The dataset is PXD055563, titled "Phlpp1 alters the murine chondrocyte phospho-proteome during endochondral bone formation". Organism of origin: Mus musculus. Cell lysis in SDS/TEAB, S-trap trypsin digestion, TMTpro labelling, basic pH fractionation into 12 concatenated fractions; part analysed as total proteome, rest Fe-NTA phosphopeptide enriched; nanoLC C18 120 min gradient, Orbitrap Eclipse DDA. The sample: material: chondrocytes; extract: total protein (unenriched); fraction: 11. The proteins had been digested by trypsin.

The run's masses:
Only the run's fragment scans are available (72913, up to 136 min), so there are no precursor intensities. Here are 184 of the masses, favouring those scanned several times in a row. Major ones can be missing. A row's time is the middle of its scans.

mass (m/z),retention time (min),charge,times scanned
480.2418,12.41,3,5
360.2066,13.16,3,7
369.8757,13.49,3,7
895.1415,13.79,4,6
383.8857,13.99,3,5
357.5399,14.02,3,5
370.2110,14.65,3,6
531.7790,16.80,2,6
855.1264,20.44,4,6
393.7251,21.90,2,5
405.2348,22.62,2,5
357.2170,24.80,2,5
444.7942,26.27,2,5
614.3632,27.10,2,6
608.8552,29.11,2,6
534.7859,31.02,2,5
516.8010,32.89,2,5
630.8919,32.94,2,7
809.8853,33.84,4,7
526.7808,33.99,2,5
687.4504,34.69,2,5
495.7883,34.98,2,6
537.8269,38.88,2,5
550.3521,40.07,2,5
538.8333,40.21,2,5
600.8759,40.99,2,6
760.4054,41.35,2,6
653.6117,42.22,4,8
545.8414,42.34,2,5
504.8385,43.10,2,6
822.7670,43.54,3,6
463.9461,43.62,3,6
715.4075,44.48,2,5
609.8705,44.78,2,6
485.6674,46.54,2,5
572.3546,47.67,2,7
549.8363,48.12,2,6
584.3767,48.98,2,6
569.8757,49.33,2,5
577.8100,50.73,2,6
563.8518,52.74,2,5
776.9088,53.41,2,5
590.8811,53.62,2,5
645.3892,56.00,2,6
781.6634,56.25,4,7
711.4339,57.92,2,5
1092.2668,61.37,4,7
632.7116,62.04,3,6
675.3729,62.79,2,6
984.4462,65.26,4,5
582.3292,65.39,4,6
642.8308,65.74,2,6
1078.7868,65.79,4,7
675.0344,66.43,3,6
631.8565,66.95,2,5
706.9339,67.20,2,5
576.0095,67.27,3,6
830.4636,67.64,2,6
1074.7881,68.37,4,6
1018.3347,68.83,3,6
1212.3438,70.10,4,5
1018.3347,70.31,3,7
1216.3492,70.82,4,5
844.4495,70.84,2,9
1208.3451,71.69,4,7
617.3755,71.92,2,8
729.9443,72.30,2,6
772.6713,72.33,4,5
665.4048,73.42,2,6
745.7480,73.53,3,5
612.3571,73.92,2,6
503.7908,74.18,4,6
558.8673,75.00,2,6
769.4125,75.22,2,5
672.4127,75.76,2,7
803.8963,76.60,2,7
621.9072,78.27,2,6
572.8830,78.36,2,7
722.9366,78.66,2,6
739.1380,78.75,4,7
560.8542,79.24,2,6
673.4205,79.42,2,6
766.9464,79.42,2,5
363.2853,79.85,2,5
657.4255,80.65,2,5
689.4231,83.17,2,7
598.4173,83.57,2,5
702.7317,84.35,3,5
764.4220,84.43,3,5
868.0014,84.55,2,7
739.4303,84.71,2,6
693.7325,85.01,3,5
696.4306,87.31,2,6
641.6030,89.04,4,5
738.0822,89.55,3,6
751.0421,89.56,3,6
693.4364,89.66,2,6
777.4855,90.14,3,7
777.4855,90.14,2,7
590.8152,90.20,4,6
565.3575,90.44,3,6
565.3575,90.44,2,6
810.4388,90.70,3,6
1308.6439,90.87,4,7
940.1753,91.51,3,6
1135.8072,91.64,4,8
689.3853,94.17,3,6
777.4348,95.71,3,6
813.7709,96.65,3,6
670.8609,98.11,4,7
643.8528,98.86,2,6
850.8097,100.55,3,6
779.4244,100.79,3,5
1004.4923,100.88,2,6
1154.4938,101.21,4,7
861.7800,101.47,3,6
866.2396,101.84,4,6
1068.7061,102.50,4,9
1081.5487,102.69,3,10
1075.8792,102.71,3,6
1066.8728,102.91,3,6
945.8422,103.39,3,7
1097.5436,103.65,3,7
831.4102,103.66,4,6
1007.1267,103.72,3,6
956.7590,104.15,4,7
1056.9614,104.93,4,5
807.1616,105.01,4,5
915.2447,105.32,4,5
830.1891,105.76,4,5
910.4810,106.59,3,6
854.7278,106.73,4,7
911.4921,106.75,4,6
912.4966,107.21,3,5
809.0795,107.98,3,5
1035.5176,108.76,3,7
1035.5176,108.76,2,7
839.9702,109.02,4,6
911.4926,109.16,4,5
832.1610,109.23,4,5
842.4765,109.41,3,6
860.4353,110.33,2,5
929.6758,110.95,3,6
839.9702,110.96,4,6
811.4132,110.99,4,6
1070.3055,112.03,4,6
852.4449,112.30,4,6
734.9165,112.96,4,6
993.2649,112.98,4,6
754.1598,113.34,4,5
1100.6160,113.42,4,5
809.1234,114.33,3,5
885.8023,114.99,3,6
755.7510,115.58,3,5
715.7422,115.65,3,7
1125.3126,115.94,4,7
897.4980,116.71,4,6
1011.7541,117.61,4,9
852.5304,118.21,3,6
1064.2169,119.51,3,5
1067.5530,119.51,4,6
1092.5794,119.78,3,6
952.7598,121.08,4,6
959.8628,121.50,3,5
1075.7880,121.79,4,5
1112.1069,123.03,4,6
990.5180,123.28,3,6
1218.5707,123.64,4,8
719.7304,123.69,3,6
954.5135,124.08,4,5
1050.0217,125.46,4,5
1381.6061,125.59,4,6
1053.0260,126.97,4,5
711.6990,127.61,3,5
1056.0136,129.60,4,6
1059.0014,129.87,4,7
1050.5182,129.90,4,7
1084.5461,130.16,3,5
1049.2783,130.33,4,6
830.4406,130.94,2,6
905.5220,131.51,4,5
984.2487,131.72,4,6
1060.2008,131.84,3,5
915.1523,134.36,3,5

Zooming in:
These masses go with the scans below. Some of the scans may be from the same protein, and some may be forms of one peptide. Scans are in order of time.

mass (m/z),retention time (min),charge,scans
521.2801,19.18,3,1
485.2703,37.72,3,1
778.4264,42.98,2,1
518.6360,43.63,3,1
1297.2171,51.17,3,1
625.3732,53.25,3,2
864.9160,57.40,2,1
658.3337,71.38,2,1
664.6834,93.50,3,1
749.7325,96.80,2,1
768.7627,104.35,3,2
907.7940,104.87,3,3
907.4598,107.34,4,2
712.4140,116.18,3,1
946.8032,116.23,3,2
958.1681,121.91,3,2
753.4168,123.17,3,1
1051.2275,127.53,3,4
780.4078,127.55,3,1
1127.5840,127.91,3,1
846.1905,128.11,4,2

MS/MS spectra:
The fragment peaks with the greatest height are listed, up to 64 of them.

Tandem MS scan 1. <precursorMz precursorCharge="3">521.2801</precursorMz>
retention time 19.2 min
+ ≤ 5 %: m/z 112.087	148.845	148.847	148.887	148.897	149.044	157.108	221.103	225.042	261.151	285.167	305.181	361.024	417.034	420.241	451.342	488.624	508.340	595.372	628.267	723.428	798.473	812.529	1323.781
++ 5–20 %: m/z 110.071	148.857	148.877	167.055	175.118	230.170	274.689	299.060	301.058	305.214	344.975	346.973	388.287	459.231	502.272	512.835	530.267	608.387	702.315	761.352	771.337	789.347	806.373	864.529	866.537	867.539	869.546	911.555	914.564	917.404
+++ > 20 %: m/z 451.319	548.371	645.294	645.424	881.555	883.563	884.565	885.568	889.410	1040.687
Ranked matches: {"RQSSADGSQPPK(+304.21)": 0.99}
Source protein: Retinoblastoma-binding protein 5 (Rbbp5, Q8BX09)
Fragment annotation: 548.371 = y2, 451.319 = y1, 645.424 = y3, 645.294 = b6, 889.410 = a9, 274.689 = y2^2, 702.315 = b7, 305.214 = tag ion, 917.404 = b9, 789.347 = b8, 530.267 = b5, 771.337 = b8-H2O, 761.352 = a8, 502.272 = a5, 459.231 = b4, 628.267 = b6-NH3, 285.167 = b2, 112.087 = Imm-R-NH3

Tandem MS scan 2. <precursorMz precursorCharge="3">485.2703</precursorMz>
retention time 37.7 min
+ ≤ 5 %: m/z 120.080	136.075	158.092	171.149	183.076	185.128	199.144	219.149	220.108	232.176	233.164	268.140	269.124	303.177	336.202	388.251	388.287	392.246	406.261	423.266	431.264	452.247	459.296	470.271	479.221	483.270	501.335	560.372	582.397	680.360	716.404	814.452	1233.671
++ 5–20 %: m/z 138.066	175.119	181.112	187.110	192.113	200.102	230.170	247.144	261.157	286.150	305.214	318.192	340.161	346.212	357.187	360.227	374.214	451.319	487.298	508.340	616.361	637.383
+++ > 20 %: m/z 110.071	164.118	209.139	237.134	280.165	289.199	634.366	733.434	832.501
Ranked matches: {"(+304.21)-M(+15.99)LDHEGK(+304.21)": 0.95}
Source protein: Pre-mRNA-splicing factor ISY1 homolog (Isy1, Q69ZQ2)
Fragment annotation: 110.071 = Imm-H, 508.340 = y2, 616.361 = b3-CH4SO, 451.319 = y1, 305.214 = tag ion, 637.383 = y3, 680.360 = b3, 452.247 = b1, 501.335 = b2-CH4SO

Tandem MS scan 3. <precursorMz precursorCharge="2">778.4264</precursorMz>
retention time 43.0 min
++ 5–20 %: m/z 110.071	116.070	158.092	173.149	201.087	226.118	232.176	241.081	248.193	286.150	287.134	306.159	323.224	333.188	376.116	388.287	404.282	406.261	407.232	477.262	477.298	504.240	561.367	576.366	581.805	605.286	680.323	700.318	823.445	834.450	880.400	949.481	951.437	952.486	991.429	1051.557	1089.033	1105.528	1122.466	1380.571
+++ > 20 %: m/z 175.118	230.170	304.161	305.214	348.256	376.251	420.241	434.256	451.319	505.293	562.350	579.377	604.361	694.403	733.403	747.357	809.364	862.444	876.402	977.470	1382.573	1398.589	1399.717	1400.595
Ranked matches: {"(+304.21)-AEVEEN(+0.98)QK(+304.21)": 0.99}
Source protein: UDP-glucose:glycoprotein glucosyltransferase 1 (Uggt1, Q6P5E4)
Fragment annotation: 579.377 = y2, 505.293 = b2, 977.470 = b6, 305.214 = tag ion, 451.319 = y1, 376.251 = b1, 733.403 = b4, 694.403 = y3, 604.361 = b3, 862.444 = b5, 348.256 = a1, 562.350 = y2-NH3, 477.298 = a2, 1105.528 = b7, 823.445 = y4, 576.366 = a3, 561.367 = y2-H2O, 952.486 = y5, 949.481 = a6, 834.450 = a5, 1051.557 = y6

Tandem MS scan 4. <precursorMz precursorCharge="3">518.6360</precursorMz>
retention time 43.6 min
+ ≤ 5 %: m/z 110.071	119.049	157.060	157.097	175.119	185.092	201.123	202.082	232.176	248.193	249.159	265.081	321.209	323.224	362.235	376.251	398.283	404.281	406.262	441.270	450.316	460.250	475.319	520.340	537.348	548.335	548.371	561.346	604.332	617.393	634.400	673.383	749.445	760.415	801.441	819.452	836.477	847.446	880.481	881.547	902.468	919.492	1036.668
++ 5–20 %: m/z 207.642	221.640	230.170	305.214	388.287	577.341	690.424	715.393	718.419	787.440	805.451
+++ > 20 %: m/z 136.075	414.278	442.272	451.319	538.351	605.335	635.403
Ranked matches: {"(+304.21)-HYISNPSK(+304.21)": 0.99}
Source protein: UDP-glucose:glycoprotein glucosyltransferase 1 (Uggt1, Q6P5E4)
Fragment annotation: 442.272 = b1, 136.075 = Imm-Y, 605.335 = b2, 635.403 = y3, 538.351 = y2, 451.319 = y1, 414.278 = a1, 577.341 = a2, 305.214 = tag ion, 221.640 = b1^2, 690.424 = a3, 787.440 = b4-H2O, 718.419 = b3, 805.451 = b4, 110.071 = Imm-H, 836.477 = y5, 919.492 = b5, 902.468 = b5-NH3, 157.097 = internal PS-CO, 520.340 = y2-H2O, 617.393 = y3-H2O, 749.445 = y4, 202.082 = internal SN, 185.092 = internal PS, 201.123 = internal IS, 819.452 = y5-NH3, 460.250 = b5^2

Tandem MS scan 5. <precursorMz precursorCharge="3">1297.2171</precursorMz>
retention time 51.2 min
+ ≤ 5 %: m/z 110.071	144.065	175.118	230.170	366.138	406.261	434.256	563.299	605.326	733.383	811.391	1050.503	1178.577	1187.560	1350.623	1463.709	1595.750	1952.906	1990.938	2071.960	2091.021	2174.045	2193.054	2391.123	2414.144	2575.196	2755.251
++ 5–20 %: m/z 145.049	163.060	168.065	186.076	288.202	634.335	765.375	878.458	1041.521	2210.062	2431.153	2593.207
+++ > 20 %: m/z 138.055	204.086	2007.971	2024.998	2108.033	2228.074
Ranked matches: {"(+304.21)-EEAMLYHNQTSELR plus an N-glycan near 1865 Da; its composition is open": 0.90}
Source protein: Endoplasmic reticulum protein SC65 (P3h4, Q8K2B0)
Fragment annotation: 2228.074 = Y1, 138.055 = HexNAc fragment oxonium, 2024.998 = Y0, 204.086 = HexNAc oxonium, 2431.153 = Y2, 168.065 = HexNAc-2H2O oxonium, 878.458 = b5, 2593.207 = Y3, 765.375 = b4, 1041.521 = b6, 186.076 = HexNAc-H2O oxonium, 634.335 = b3, 288.202 = y2, 563.299 = b2, 434.256 = b1, 2755.251 = Y4, 733.383 = y6, 605.326 = y5, 175.118 = y1, 366.138 = HexHexNAc oxonium, 1178.577 = b7, 144.065 = HexNAc fragment oxonium, 110.071 = Imm-H, 406.261 = a1

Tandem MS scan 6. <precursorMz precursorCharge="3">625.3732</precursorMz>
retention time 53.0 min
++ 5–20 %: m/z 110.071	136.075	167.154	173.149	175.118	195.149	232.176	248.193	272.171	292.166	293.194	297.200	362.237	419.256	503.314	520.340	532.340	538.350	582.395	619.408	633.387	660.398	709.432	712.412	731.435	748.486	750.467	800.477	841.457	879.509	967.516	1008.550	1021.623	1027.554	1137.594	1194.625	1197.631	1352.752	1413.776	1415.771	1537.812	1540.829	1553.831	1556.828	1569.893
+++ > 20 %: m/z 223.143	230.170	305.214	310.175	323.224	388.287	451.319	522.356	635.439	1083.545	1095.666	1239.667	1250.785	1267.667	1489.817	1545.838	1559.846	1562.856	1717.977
Ranked matches: {"(+304.21)-K(+304.21)EEEDLAK(+304.21)": 0.99}
Source protein: Signal transducing adapter molecule 1 (Stam, P70297)
Fragment annotation: 451.319 = y1, 1239.667 = b5, 305.214 = tag ion, 635.439 = y3, 522.356 = y2, 1352.752 = b6, 750.467 = y4, 1137.594 = y7, 1008.550 = y6, 879.509 = y5

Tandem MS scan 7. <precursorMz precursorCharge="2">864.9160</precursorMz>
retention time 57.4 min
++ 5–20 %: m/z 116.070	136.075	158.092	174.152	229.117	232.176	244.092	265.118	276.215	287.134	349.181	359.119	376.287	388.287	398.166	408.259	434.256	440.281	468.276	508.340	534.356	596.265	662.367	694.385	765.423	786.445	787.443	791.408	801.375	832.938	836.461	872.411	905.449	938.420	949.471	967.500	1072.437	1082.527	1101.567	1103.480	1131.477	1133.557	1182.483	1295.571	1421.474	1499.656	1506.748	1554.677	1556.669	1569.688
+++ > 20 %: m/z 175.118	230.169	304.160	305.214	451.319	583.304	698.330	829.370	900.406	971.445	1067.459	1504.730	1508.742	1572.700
Ranked matches: {"(+304.21)-ELDENVEYEER": 0.99}
Source protein: Retinoblastoma-binding protein 5 (Rbbp5, Q8BX09)
Fragment annotation: 175.118 = y1, 305.214 = tag ion, 1067.459 = y8, 304.160 = y2, 596.265 = y4, 905.449 = b5, 434.256 = b1, 158.092 = y1-NH3, 938.420 = y7, 662.367 = b3, 791.408 = b4, 136.075 = Imm-Y, 1295.571 = y10, 1182.483 = y9, 1133.557 = b7, 287.134 = y2-NH3, 359.119 = internal DEN

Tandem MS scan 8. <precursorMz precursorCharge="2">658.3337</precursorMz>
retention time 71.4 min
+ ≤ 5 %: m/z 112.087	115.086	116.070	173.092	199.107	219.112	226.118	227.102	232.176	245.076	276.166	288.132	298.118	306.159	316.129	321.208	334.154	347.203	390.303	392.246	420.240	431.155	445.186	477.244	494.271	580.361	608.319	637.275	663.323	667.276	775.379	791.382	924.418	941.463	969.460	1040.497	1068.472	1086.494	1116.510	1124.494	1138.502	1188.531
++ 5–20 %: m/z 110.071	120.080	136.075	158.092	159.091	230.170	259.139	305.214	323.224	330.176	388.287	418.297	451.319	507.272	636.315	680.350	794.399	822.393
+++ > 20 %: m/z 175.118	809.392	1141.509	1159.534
Ranked matches: {"(+304.21)-SDEWFATR": 0.99}
Source protein: Glyoxalase domain-containing protein 4 (Glod4, Q9CPV4)
Fragment annotation: 809.392 = y6, 175.118 = y1, 680.350 = y5, 636.315 = b3, 120.080 = Imm-F, 159.091 = Imm-W, 822.393 = b4, 305.214 = tag ion, 507.272 = b2, 158.092 = y1-NH3, 794.399 = a4, 259.139 = y2-NH3, 330.176 = y3-NH3, 276.166 = y2, 347.203 = y3, 969.460 = b5, 316.129 = internal EW, 791.382 = y6-H2O, 494.271 = y4, 431.155 = internal DEW, 306.159 = internal WF-CO, 245.076 = internal DE, 608.319 = a3, 219.112 = internal FA, 334.154 = internal WF, 288.132 = internal EW-CO, 663.323 = y5-NH3, 924.418 = y7, 392.246 = b1, 941.463 = a5, 1040.497 = b6, 298.118 = internal EW-H2O, 112.087 = Imm-R-NH3, 173.092 = internal AT, 477.244 = y4-NH3

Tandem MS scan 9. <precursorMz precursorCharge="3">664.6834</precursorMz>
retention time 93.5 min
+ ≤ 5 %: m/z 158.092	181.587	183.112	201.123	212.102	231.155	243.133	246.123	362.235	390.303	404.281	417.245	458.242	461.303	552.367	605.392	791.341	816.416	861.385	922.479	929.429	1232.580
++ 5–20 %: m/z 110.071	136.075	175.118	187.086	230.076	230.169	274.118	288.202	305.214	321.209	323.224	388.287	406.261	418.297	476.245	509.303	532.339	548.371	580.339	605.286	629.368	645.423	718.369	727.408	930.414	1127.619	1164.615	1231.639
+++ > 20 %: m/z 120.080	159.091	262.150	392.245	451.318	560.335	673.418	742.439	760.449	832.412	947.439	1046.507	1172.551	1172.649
Ranked matches: {"(+304.21)-SPAISWVN(+0.98)NLEVDSR": 0.98}
Source protein: UDP-glucose:glycoprotein glucosyltransferase 1 (Uggt1, Q6P5E4)
Fragment annotation: 159.091 = Imm-W, 560.335 = b3, 262.150 = y2, 947.439 = y8, 742.439 = b5-H2O, 392.245 = b1, 760.449 = b5, 673.418 = b4, 832.412 = y7, 1046.507 = y9, 305.214 = tag ion, 175.118 = y1, 645.423 = a4, 930.414 = y8-NH3, 718.369 = y6, 532.339 = a3, 476.245 = y4, 230.076 = internal N(+0.98)N, 605.286 = y5, 274.118 = internal SW, 158.092 = y1-NH3, 246.123 = internal SW-CO, 1232.580 = y10, 201.123 = internal IS, 243.133 = internal LE, 929.429 = y8-H2O, 461.303 = a2, 183.112 = internal IS-H2O

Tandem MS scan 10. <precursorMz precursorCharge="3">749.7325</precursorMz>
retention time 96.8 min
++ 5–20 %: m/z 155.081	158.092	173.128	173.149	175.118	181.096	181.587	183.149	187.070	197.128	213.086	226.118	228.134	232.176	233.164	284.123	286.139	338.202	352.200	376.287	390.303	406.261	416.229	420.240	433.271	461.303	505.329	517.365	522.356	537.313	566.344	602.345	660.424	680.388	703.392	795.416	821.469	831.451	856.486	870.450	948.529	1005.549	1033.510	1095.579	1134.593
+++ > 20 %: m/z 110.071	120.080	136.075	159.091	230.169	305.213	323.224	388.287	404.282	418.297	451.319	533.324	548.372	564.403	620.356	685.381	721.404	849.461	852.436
Ranked matches: {"(+304.21)-LDSTQVGEFLGDNDK(+304.21) with an M+1 precursor": 0.99}
Source protein: Brefeldin A-inhibited guanine nucleotide-exchange protein 1 (Arfgef1, G3X9K3)
Fragment annotation: 451.319 = y1, 849.461 = b5, 305.213 = tag ion, 120.080 = Imm-F, 852.436 = y5, 418.297 = b1, 533.324 = b2, 620.356 = b3, 721.404 = b4, 1134.593 = b8, 948.529 = b6, 703.392 = b4-H2O, 680.388 = y3, 602.345 = b3-H2O, 187.070 = internal GE, 390.303 = a1, 831.451 = b5-H2O, 1005.549 = b7, 566.344 = y2, 821.469 = a5, 286.139 = internal VGE, 795.416 = y4, 505.329 = a2, 228.134 = internal QV

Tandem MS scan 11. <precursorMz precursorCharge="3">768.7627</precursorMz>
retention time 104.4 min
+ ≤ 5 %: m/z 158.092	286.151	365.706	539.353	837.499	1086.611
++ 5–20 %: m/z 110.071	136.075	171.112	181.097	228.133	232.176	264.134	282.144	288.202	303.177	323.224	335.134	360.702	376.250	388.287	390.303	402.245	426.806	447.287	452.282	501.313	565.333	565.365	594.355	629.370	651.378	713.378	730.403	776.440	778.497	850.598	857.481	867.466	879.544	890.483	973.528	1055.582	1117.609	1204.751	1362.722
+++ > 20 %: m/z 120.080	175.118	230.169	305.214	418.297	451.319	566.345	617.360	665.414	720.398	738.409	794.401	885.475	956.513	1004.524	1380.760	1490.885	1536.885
Ranked matches: {"(+304.21)-AAFGSFAVN(+0.98)GPTTLVDK(+304.21)": 0.95}
Source protein: Nuclear pore complex protein Nup50 (Nup50, Q9JIH2)
Fragment annotation: 120.080 = Imm-F, 451.319 = y1, 738.409 = b5, 566.345 = y2, 956.513 = b7, 665.414 = y3, 720.398 = b5-H2O, 885.475 = b6, 305.214 = tag ion, 447.287 = b2, 376.250 = b1, 651.378 = b4, 1055.582 = b8, 594.355 = b3, 778.497 = y4, 857.481 = a6, 867.466 = b6-H2O, 879.544 = y5

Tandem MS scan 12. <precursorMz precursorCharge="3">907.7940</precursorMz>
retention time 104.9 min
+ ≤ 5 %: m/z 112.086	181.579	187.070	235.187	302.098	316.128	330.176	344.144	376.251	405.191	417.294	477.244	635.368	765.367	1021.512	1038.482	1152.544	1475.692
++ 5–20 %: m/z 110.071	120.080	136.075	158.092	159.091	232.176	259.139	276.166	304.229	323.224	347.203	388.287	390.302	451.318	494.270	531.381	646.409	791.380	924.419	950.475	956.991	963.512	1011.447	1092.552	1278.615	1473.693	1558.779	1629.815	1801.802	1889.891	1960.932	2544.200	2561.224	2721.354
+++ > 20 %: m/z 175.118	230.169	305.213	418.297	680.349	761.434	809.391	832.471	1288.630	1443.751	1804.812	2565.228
Relative to scan 8, the neutral mass is about 1405.71 Da heavier. The peaks in common include scan 8's y1, y2, y3, y4, y5, y6 and y7.
Ranked matches: {"(+304.21)-LLDDAMEADK(+304.21)SDEWFATR": 0.99}
Source protein: Glyoxalase domain-containing protein 4 (Glod4, Q9CPV4)
Fragment annotation: 809.391 = y6, 680.349 = y5, 418.297 = b1, 761.434 = b4, 305.213 = tag ion, 175.118 = y1, 1443.751 = y9, 832.471 = b5, 390.302 = a1, 1011.447 = y8, 646.409 = b3, 1960.932 = y14, 2721.354 = prec, 159.091 = Imm-W, 924.419 = y7, 120.080 = Imm-F, 494.270 = y4, 531.381 = b2, 347.203 = y3, 1092.552 = b7, 963.512 = b6, 259.139 = y2-NH3, 158.092 = y1-NH3, 276.166 = y2, 791.380 = y6-H2O, 1558.779 = y10, 1278.615 = b9, 1629.815 = y11, 1889.891 = y13, 956.991 = b12^2, 330.176 = y3-NH3, 477.244 = y4-NH3, 316.128 = internal EW, 1152.544 = y17^2, 1038.482 = y15^2, 112.086 = Imm-R-NH3, 405.191 = internal WFA, 635.368 = internal DK(+304.21)S, 302.098 = internal DDA, 344.144 = internal LDD, 187.070 = internal DA, 1021.512 = b13^2

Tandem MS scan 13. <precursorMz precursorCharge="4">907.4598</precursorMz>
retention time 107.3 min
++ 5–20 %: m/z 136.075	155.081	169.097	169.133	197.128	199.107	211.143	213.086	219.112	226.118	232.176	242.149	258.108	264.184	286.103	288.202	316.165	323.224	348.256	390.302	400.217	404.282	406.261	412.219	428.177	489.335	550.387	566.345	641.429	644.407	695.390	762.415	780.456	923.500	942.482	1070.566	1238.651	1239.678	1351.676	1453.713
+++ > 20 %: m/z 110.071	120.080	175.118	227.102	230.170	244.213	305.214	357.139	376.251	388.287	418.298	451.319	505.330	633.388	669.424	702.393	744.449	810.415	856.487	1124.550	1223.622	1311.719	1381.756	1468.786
Ranked matches: {"(+304.21)-TVQFNDDVQIETIEPEPEPAFIDEDK(+304.21)": 0.99}
Source protein: Signal transducing adapter molecule 1 (Stam, P70297)
Fragment annotation: 451.319 = y1, 1124.550 = b7, 305.214 = tag ion, 633.388 = b3, 120.080 = Imm-F, 810.415 = y4, 505.330 = b2, 1223.622 = b8, 1351.676 = b9, 566.345 = y2, 406.261 = b1, 780.456 = b4, 316.165 = internal PAF, 1070.566 = y6, 923.500 = y5, 1238.651 = y8, 695.390 = y3

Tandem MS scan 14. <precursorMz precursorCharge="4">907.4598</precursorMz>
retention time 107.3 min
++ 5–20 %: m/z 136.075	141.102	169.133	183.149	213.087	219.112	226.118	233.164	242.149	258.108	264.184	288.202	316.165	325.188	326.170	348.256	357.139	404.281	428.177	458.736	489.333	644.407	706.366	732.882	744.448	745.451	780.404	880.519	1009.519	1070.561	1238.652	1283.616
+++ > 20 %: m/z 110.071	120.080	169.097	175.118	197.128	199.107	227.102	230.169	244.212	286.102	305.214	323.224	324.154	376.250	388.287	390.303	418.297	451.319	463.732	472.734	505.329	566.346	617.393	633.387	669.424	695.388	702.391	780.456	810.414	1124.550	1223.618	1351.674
The same precursor as scan 13 and at about the same time. The peaks in common include scan 13's b8, b9, y1, y2, y3, y4, y6 and y8.
Ranked matches: {"(+304.21)-TVQFNDDVQIETIEPEPEPAFIDEDK(+304.21)": 0.99}
Source protein: Signal transducing adapter molecule 1 (Stam, P70297)
Fragment annotation: 451.319 = y1, 633.387 = b3, 1124.550 = b7, 810.414 = y4, 305.214 = tag ion, 505.329 = b2, 120.080 = Imm-F, 1223.618 = b8, 695.388 = y3, 1351.674 = b9, 780.456 = b4, 566.346 = y2, 324.154 = internal PEP, 1238.652 = y8, 316.165 = internal PAF, 732.882 = y10^2, 1009.519 = b6, 1070.561 = y6

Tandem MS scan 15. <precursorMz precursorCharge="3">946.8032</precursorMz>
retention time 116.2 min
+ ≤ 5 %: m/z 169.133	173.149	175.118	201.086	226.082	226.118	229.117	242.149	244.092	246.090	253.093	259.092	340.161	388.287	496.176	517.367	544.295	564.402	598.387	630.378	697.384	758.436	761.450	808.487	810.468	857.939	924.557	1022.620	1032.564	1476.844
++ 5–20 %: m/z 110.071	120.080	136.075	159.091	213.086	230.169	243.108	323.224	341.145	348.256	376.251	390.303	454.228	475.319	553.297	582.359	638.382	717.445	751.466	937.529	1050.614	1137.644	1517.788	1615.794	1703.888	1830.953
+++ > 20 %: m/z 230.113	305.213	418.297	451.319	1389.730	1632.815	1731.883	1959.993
Ranked matches: {"(+304.21)-AVYLGELSHDQDVVEYIMNQPN": 0.99}
Source protein: UDP-glucose:glycoprotein glucosyltransferase 1 (Uggt1, Q6P5E4)
Fragment annotation: 1632.815 = b12, 230.113 = y2, 1731.883 = b13, 305.213 = tag ion, 1389.730 = b10, 1959.993 = b15, 1830.953 = b14, 1703.888 = a13, 937.529 = b6, 136.075 = Imm-Y, 638.382 = b3, 1050.614 = b7, 376.251 = b1, 110.071 = Imm-H, 1137.644 = b8, 751.466 = b4, 475.319 = b2, 213.086 = y2-NH3, 1517.788 = b11, 1615.794 = b12-NH3, 341.145 = y3-NH3, 243.108 = internal NQ, 348.256 = a1, 808.487 = b5, 496.176 = internal HDQD, 340.161 = y3-H2O, 253.093 = internal HD, 244.092 = internal DQ, 857.939 = b13-NH3^2, 226.118 = internal QP, 246.090 = internal MN, 229.117 = internal VE, 1022.620 = a7

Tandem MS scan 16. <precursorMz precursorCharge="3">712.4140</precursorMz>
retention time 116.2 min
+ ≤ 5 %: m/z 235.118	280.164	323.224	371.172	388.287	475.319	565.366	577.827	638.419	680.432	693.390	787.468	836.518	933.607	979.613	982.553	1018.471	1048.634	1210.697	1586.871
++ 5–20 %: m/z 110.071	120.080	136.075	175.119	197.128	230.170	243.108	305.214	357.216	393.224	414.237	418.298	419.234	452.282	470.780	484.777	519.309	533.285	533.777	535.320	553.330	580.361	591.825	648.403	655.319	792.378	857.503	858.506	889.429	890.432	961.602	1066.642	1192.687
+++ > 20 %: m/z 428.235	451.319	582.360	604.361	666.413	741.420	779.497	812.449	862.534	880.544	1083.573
Ranked matches: {"(+304.21)-FTLLTVSSGITEMK(+304.21)": 0.99}
Source protein: Brefeldin A-inhibited guanine nucleotide-exchange protein 1 (Arfgef1, G3X9K3)
Fragment annotation: 862.534 = b5-H2O, 451.319 = y1, 666.413 = b3, 779.497 = b4, 880.544 = b5, 582.360 = y2, 812.449 = y4, 553.330 = b2, 961.602 = b6-H2O, 305.214 = tag ion, 452.282 = b1, 1066.642 = b7, 1192.687 = b9-H2O, 648.403 = b3-H2O, 120.080 = Imm-F, 535.320 = b2-H2O, 979.613 = b6, 1210.697 = b9, 982.553 = y6, 1048.634 = b7-H2O, 638.419 = a3, 693.390 = y3-H2O

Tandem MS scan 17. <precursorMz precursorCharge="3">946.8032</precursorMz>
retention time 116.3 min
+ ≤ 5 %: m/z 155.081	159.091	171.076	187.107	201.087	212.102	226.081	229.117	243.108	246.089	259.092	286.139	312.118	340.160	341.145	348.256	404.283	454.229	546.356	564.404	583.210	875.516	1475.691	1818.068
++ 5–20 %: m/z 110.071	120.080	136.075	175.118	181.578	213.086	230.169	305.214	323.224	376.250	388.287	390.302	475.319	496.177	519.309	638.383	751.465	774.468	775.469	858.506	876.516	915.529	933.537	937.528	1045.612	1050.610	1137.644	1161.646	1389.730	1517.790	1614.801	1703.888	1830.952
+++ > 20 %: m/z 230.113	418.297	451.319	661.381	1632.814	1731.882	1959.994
Same precursor as scan 15 and at about the same time. Recurring here: that scan's b8, b10, b11, b12, b13, b14, b15 and y2.
Ranked matches: {"(+304.21)-AVYLGELSHDQDVVEYIMNQPN": 0.99}
Source protein: UDP-glucose:glycoprotein glucosyltransferase 1 (Uggt1, Q6P5E4)
Fragment annotation: 1632.814 = b12, 230.113 = y2, 1731.882 = b13, 1959.994 = b15, 1830.952 = b14, 305.214 = tag ion, 937.528 = b6, 136.075 = Imm-Y, 110.071 = Imm-H, 1703.888 = a13, 1389.730 = b10, 376.250 = b1, 475.319 = b2, 1137.644 = b8, 213.086 = y2-NH3, 638.383 = b3, 1517.790 = b11, 1050.610 = b7, 1614.801 = b12-H2O, 751.465 = b4, 496.177 = internal HDQD, 229.117 = internal VE, 212.102 = y2-H2O, 348.256 = a1, 341.145 = y3-NH3, 243.108 = internal NQ, 340.160 = y3-H2O, 246.089 = internal MN

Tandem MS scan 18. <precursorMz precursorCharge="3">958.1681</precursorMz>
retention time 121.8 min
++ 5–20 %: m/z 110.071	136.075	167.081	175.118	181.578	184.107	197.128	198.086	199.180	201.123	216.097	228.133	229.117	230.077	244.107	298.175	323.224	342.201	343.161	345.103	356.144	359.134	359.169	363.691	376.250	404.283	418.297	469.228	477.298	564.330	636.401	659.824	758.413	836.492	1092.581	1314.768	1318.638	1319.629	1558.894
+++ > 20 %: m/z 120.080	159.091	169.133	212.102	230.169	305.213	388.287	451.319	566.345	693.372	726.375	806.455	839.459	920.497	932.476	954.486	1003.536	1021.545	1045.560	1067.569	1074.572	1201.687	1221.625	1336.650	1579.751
Ranked matches: {"(+304.21)-ATSELNTAEDWGLILDIC(+57.02)DK(+304.21)": 0.99}
Source protein: Signal transducing adapter molecule 1 (Stam, P70297)
Fragment annotation: 693.372 = b4, 451.319 = y1, 806.455 = b5, 1336.650 = b10, 726.375 = y3, 1003.536 = b7-H2O, 1021.545 = b7, 159.091 = Imm-W, 920.497 = b6, 1067.569 = y6, 1579.751 = b12, 954.486 = y5, 305.213 = tag ion, 1074.572 = b8-H2O, 566.345 = y2, 839.459 = y4, 1221.625 = b9, 1092.581 = b8, 1319.629 = b10-NH3, 376.250 = b1, 359.134 = internal DWG, 198.086 = internal NT-H2O, 477.298 = b2, 564.330 = b3, 201.123 = internal LD-CO, 216.097 = internal NT, 228.133 = internal LN, 244.107 = internal WG, 1318.638 = b10-H2O, 469.228 = y5-NH3^2, 342.201 = internal ILD, 363.691 = y3^2, 229.117 = internal LD

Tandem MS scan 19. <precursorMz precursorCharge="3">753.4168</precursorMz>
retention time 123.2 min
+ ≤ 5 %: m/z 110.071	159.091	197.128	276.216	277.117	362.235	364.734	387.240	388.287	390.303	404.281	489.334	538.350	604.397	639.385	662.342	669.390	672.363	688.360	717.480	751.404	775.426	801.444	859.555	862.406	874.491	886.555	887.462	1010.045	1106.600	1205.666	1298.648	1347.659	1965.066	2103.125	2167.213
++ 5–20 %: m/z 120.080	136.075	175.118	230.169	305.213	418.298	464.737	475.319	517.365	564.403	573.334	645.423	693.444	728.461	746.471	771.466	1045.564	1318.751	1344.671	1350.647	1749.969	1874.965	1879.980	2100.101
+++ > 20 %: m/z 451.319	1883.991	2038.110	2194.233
Ranked matches: {"(+304.21)-GM(+15.99)GGAFVLVLYDEIK(+304.21), carrying a sodium ion in place of a proton (+21.982 Da) at an undetermined site": 0.90}
Source protein: ADP/ATP translocase 1 (Slc25a4, P48962) (or a close relative)
Fragment annotation: 451.319 = y1, 1879.980 = y14-NH3, 120.080 = Imm-F, 305.213 = tag ion, 136.075 = Imm-Y, 1749.969 = y13, 564.403 = y2, 693.444 = y3, 1318.751 = y8, 1106.600 = y6, 1205.666 = y7, 362.235 = b1

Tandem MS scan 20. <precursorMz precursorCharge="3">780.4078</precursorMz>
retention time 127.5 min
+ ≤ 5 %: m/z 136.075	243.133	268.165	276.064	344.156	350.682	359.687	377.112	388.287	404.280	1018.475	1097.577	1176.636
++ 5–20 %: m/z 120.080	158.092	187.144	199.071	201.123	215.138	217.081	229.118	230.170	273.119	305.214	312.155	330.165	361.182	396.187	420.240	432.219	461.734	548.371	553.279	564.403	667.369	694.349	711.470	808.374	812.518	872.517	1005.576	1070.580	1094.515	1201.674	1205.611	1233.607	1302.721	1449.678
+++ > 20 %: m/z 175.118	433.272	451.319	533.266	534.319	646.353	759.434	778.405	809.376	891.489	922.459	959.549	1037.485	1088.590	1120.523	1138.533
Ranked matches: {"(+304.21)-QTC(+57.02)DLDTLESLLLTAADR": 0.99}
Source protein: UDP-glucose:glycoprotein glucosyltransferase 1 (Uggt1, Q6P5E4)
Fragment annotation: 809.376 = b4, 1138.533 = b7, 646.353 = y6, 1120.523 = b7-H2O, 759.434 = y7, 1037.485 = b6, 1088.590 = y10, 959.549 = y9, 533.266 = y5, 175.118 = y1, 433.272 = b1, 922.459 = b5, 534.319 = b2, 432.219 = y4, 872.517 = y8, 312.155 = internal LDT-H2O, 1233.607 = b8-H2O, 694.349 = b3, 1449.678 = b10-H2O, 1201.674 = y11, 305.214 = tag ion, 217.081 = internal DT, 215.138 = internal TL, 1070.580 = y10-H2O, 187.144 = internal TL-CO, 199.071 = internal DT-H2O, 201.123 = internal SL, 229.118 = internal DL, 361.182 = y3, 273.119 = y2-NH3, 1302.721 = y12, 330.165 = internal LDT, 158.092 = y1-NH3, 276.064 = internal C(+57.02)D, 243.133 = internal LE, 344.156 = y3-NH3, 377.112 = internal TC(+57.02)D

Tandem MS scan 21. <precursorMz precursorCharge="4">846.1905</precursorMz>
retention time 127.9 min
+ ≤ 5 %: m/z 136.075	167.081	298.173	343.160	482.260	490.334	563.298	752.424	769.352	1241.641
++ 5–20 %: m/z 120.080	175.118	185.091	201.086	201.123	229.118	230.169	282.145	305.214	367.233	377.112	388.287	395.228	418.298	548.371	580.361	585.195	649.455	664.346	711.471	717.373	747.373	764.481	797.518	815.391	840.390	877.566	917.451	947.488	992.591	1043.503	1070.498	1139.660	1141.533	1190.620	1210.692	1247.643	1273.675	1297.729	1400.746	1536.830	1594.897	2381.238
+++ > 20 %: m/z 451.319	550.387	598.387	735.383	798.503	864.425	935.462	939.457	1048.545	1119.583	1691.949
Ranked matches: {"(+304.21)-EETAEALAAGVDIAEFSVGGM(+15.99)DVSLFK(+304.21) with an M+1 precursor": 0.99}
Source protein: UDP-glucose:glycoprotein glucosyltransferase 1 (Uggt1, Q6P5E4)
Fragment annotation: 935.462 = b6, 451.319 = y1, 864.425 = b5, 1048.545 = b7, 598.387 = y2, 1119.583 = b8, 735.383 = b4, 798.503 = y4, 120.080 = Imm-F, 664.346 = b3, 305.214 = tag ion, 717.373 = b4-H2O, 711.471 = y3, 1247.643 = b10, 1190.620 = b9, 201.086 = internal AE, 201.123 = internal SL, 1273.675 = y9, 229.118 = internal DI, 917.451 = b6-H2O, 377.112 = internal GGM(+15.99)D, 343.160 = internal AGVD, 563.298 = b2

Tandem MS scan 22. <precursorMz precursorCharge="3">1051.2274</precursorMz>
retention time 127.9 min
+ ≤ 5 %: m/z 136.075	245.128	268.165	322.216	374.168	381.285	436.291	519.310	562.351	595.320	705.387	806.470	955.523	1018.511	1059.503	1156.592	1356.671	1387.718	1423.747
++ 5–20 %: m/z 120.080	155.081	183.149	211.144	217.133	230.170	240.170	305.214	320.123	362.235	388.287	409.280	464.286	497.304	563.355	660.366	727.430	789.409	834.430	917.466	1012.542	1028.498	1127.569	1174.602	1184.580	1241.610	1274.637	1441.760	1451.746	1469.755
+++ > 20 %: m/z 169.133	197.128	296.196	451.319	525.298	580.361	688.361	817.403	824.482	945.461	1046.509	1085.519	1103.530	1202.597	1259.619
Ranked matches: {"(+304.21)-GYYEQTGVGPLPVVLFN(+0.98)GMPFEK(+304.21)": 0.99}
Source protein: UDP-glucose:glycoprotein glucosyltransferase 1 (Uggt1, Q6P5E4)
Fragment annotation: 824.482 = y4, 1202.597 = b8, 1103.530 = b7, 817.403 = b4, 1259.619 = b9, 451.319 = y1, 945.461 = b5, 1085.519 = b7-H2O, 688.361 = b3, 197.128 = internal PV, 580.361 = y2, 525.298 = b2, 296.196 = internal PVV, 169.133 = internal PV-CO, 1046.509 = b6, 1469.755 = b11, 1174.602 = a8, 1028.498 = b6-H2O, 727.430 = y3, 1012.542 = y6, 155.081 = internal GP, 1127.569 = y7, 305.214 = tag ion, 183.149 = internal PL-CO, 362.235 = b1, 1241.610 = b9-H2O, 1451.746 = b11-H2O, 1441.760 = a11, 120.080 = Imm-F, 917.466 = a5, 1274.637 = y8, 211.144 = internal PL, 660.366 = a3, 217.133 = internal PF-CO, 497.304 = a2, 320.123 = internal FN(+0.98)G, 1184.580 = b8-H2O, 789.409 = a4, 409.280 = internal LPVV, 955.523 = y5, 374.168 = internal PFE, 1356.671 = b10, 268.165 = internal GPL, 1387.718 = y9, 245.128 = internal PF, 1018.511 = a6, 136.075 = Imm-Y, 806.470 = y4-H2O, 562.351 = y2-H2O

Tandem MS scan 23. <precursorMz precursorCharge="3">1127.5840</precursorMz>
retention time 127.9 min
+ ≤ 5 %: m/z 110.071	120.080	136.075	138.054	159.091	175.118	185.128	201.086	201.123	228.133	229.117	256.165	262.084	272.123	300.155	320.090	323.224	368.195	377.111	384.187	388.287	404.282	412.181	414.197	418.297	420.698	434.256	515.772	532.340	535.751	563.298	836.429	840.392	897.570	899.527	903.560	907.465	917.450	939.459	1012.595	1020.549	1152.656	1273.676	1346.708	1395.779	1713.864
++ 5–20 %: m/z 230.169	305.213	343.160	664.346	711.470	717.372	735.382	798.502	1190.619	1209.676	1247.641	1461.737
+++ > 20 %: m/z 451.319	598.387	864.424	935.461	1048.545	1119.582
Ranked matches: {"(+304.21)-EETAEALAAGVDIAEFSVGGM(+15.99)DVSLFK(+304.21)": 0.99}
Source protein: UDP-glucose:glycoprotein glucosyltransferase 1 (Uggt1, Q6P5E4)
Fragment annotation: 935.461 = b6, 1048.545 = b7, 1119.582 = b8, 864.424 = b5, 451.319 = y1, 598.387 = y2, 798.502 = y4, 1190.619 = b9, 735.382 = b4, 1247.641 = b10, 664.346 = b3, 1209.676 = y9-CH4SO, 711.470 = y3, 343.160 = internal AGVD, 717.372 = b4-H2O, 305.213 = tag ion, 1461.737 = b12, 201.086 = internal AE, 563.298 = b2, 1012.595 = y6, 1152.656 = y8-CH4SO, 120.080 = Imm-F, 1273.676 = y9, 434.256 = b1, 897.570 = y5, 917.450 = b6-H2O, 272.123 = internal AEA, 1020.549 = a7, 201.123 = internal SL, 1346.708 = b11, 907.465 = a6, 185.128 = internal AL, 377.111 = internal GGM(+15.99)D, 228.133 = internal AGV, 229.117 = internal DI, 300.155 = internal DIA, 320.090 = internal GM(+15.99)D, 1395.779 = y11-CH4SO, 836.429 = a5, 256.165 = internal ALA, 262.084 = internal GGM(+15.99)

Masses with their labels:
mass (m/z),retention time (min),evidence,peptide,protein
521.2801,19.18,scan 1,RQSSADGSQPPK(+304.21),Rbbp5
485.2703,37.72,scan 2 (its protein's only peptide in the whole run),(+304.21)-M(+15.99)LDHEGK(+304.21),Isy1 (rests on one peptide)
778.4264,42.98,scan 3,(+304.21)-AEVEEN(+0.98)QK(+304.21),Uggt1
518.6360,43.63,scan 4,(+304.21)-HYISNPSK(+304.21),Uggt1
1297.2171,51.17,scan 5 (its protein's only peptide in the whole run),(+304.21)-EEAMLYHNQTSELR plus an N-glycan near 1865 Da; its composition is open,P3h4 (rests on one peptide)
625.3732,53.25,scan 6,(+304.21)-K(+304.21)EEEDLAK(+304.21),Stam
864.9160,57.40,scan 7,(+304.21)-ELDENVEYEER,Rbbp5
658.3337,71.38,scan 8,(+304.21)-SDEWFATR,Glod4
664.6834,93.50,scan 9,(+304.21)-SPAISWVN(+0.98)NLEVDSR,Uggt1
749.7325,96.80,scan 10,(+304.21)-LDSTQVGEFLGDNDK(+304.21) with an M+1 precursor,Arfgef1
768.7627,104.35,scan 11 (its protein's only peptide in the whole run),(+304.21)-AAFGSFAVN(+0.98)GPTTLVDK(+304.21),Nup50 (rests on one peptide)
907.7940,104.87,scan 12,(+304.21)-LLDDAMEADK(+304.21)SDEWFATR,Glod4
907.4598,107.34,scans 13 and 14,(+304.21)-TVQFNDDVQIETIEPEPEPAFIDEDK(+304.21),Stam
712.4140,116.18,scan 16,(+304.21)-FTLLTVSSGITEMK(+304.21),Arfgef1
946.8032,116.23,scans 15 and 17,(+304.21)-AVYLGELSHDQDVVEYIMNQPN,Uggt1
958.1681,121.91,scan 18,(+304.21)-ATSELNTAEDWGLILDIC(+57.02)DK(+304.21),Stam
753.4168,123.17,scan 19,(+304.21)-GM(+15.99)GGAFVLVLYDEIK(+304.21) with a sodium ion in place of a proton (+21.982 Da); the site is not settled,Slc25a4 (or a close relative)
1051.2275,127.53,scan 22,(+304.21)-GYYEQTGVGPLPVVLFN(+0.98)GMPFEK(+304.21),Uggt1
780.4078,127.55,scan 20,(+304.21)-QTC(+57.02)DLDTLESLLLTAADR,Uggt1
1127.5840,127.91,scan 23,(+304.21)-EETAEALAAGVDIAEFSVGGM(+15.99)DVSLFK(+304.21),Uggt1
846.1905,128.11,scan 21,(+304.21)-EETAEALAAGVDIAEFSVGGM(+15.99)DVSLFK(+304.21) with an M+1 precursor,Uggt1

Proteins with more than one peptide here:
- Scans 1 and 7: 2 peptides of Retinoblastoma-binding protein 5 (Rbbp5, Q8BX09). These scans cover residues 338-348 and 438-449 of its 538 residues.
- Scans 3, 4, 9, 15, 17, 20, 21, 22 and 23: 7 peptides of UDP-glucose:glycoprotein glucosyltransferase 1 (Uggt1, Q6P5E4). These scans cover residues 157-174, 229-236, 371-378, 455-469, 621-643, 669-690 and 836-862 of its 1551 residues.
- Scans 6, 13, 14 and 18: 3 peptides of Signal transducing adapter molecule 1 (Stam, P70297). These scans cover residues 16-35, 171-178 and 281-306 of its 548 residues.
- Scans 8 and 12: 2 peptides of Glyoxalase domain-containing protein 4 (Glod4, Q9CPV4). These scans cover residues 274-291 of its 298 residues.
- Scans 10 and 16: 2 peptides of Brefeldin A-inhibited guanine nucleotide-exchange protein 1 (Arfgef1, G3X9K3). These scans cover residues 740-754 and 1003-1016 of its 1846 residues.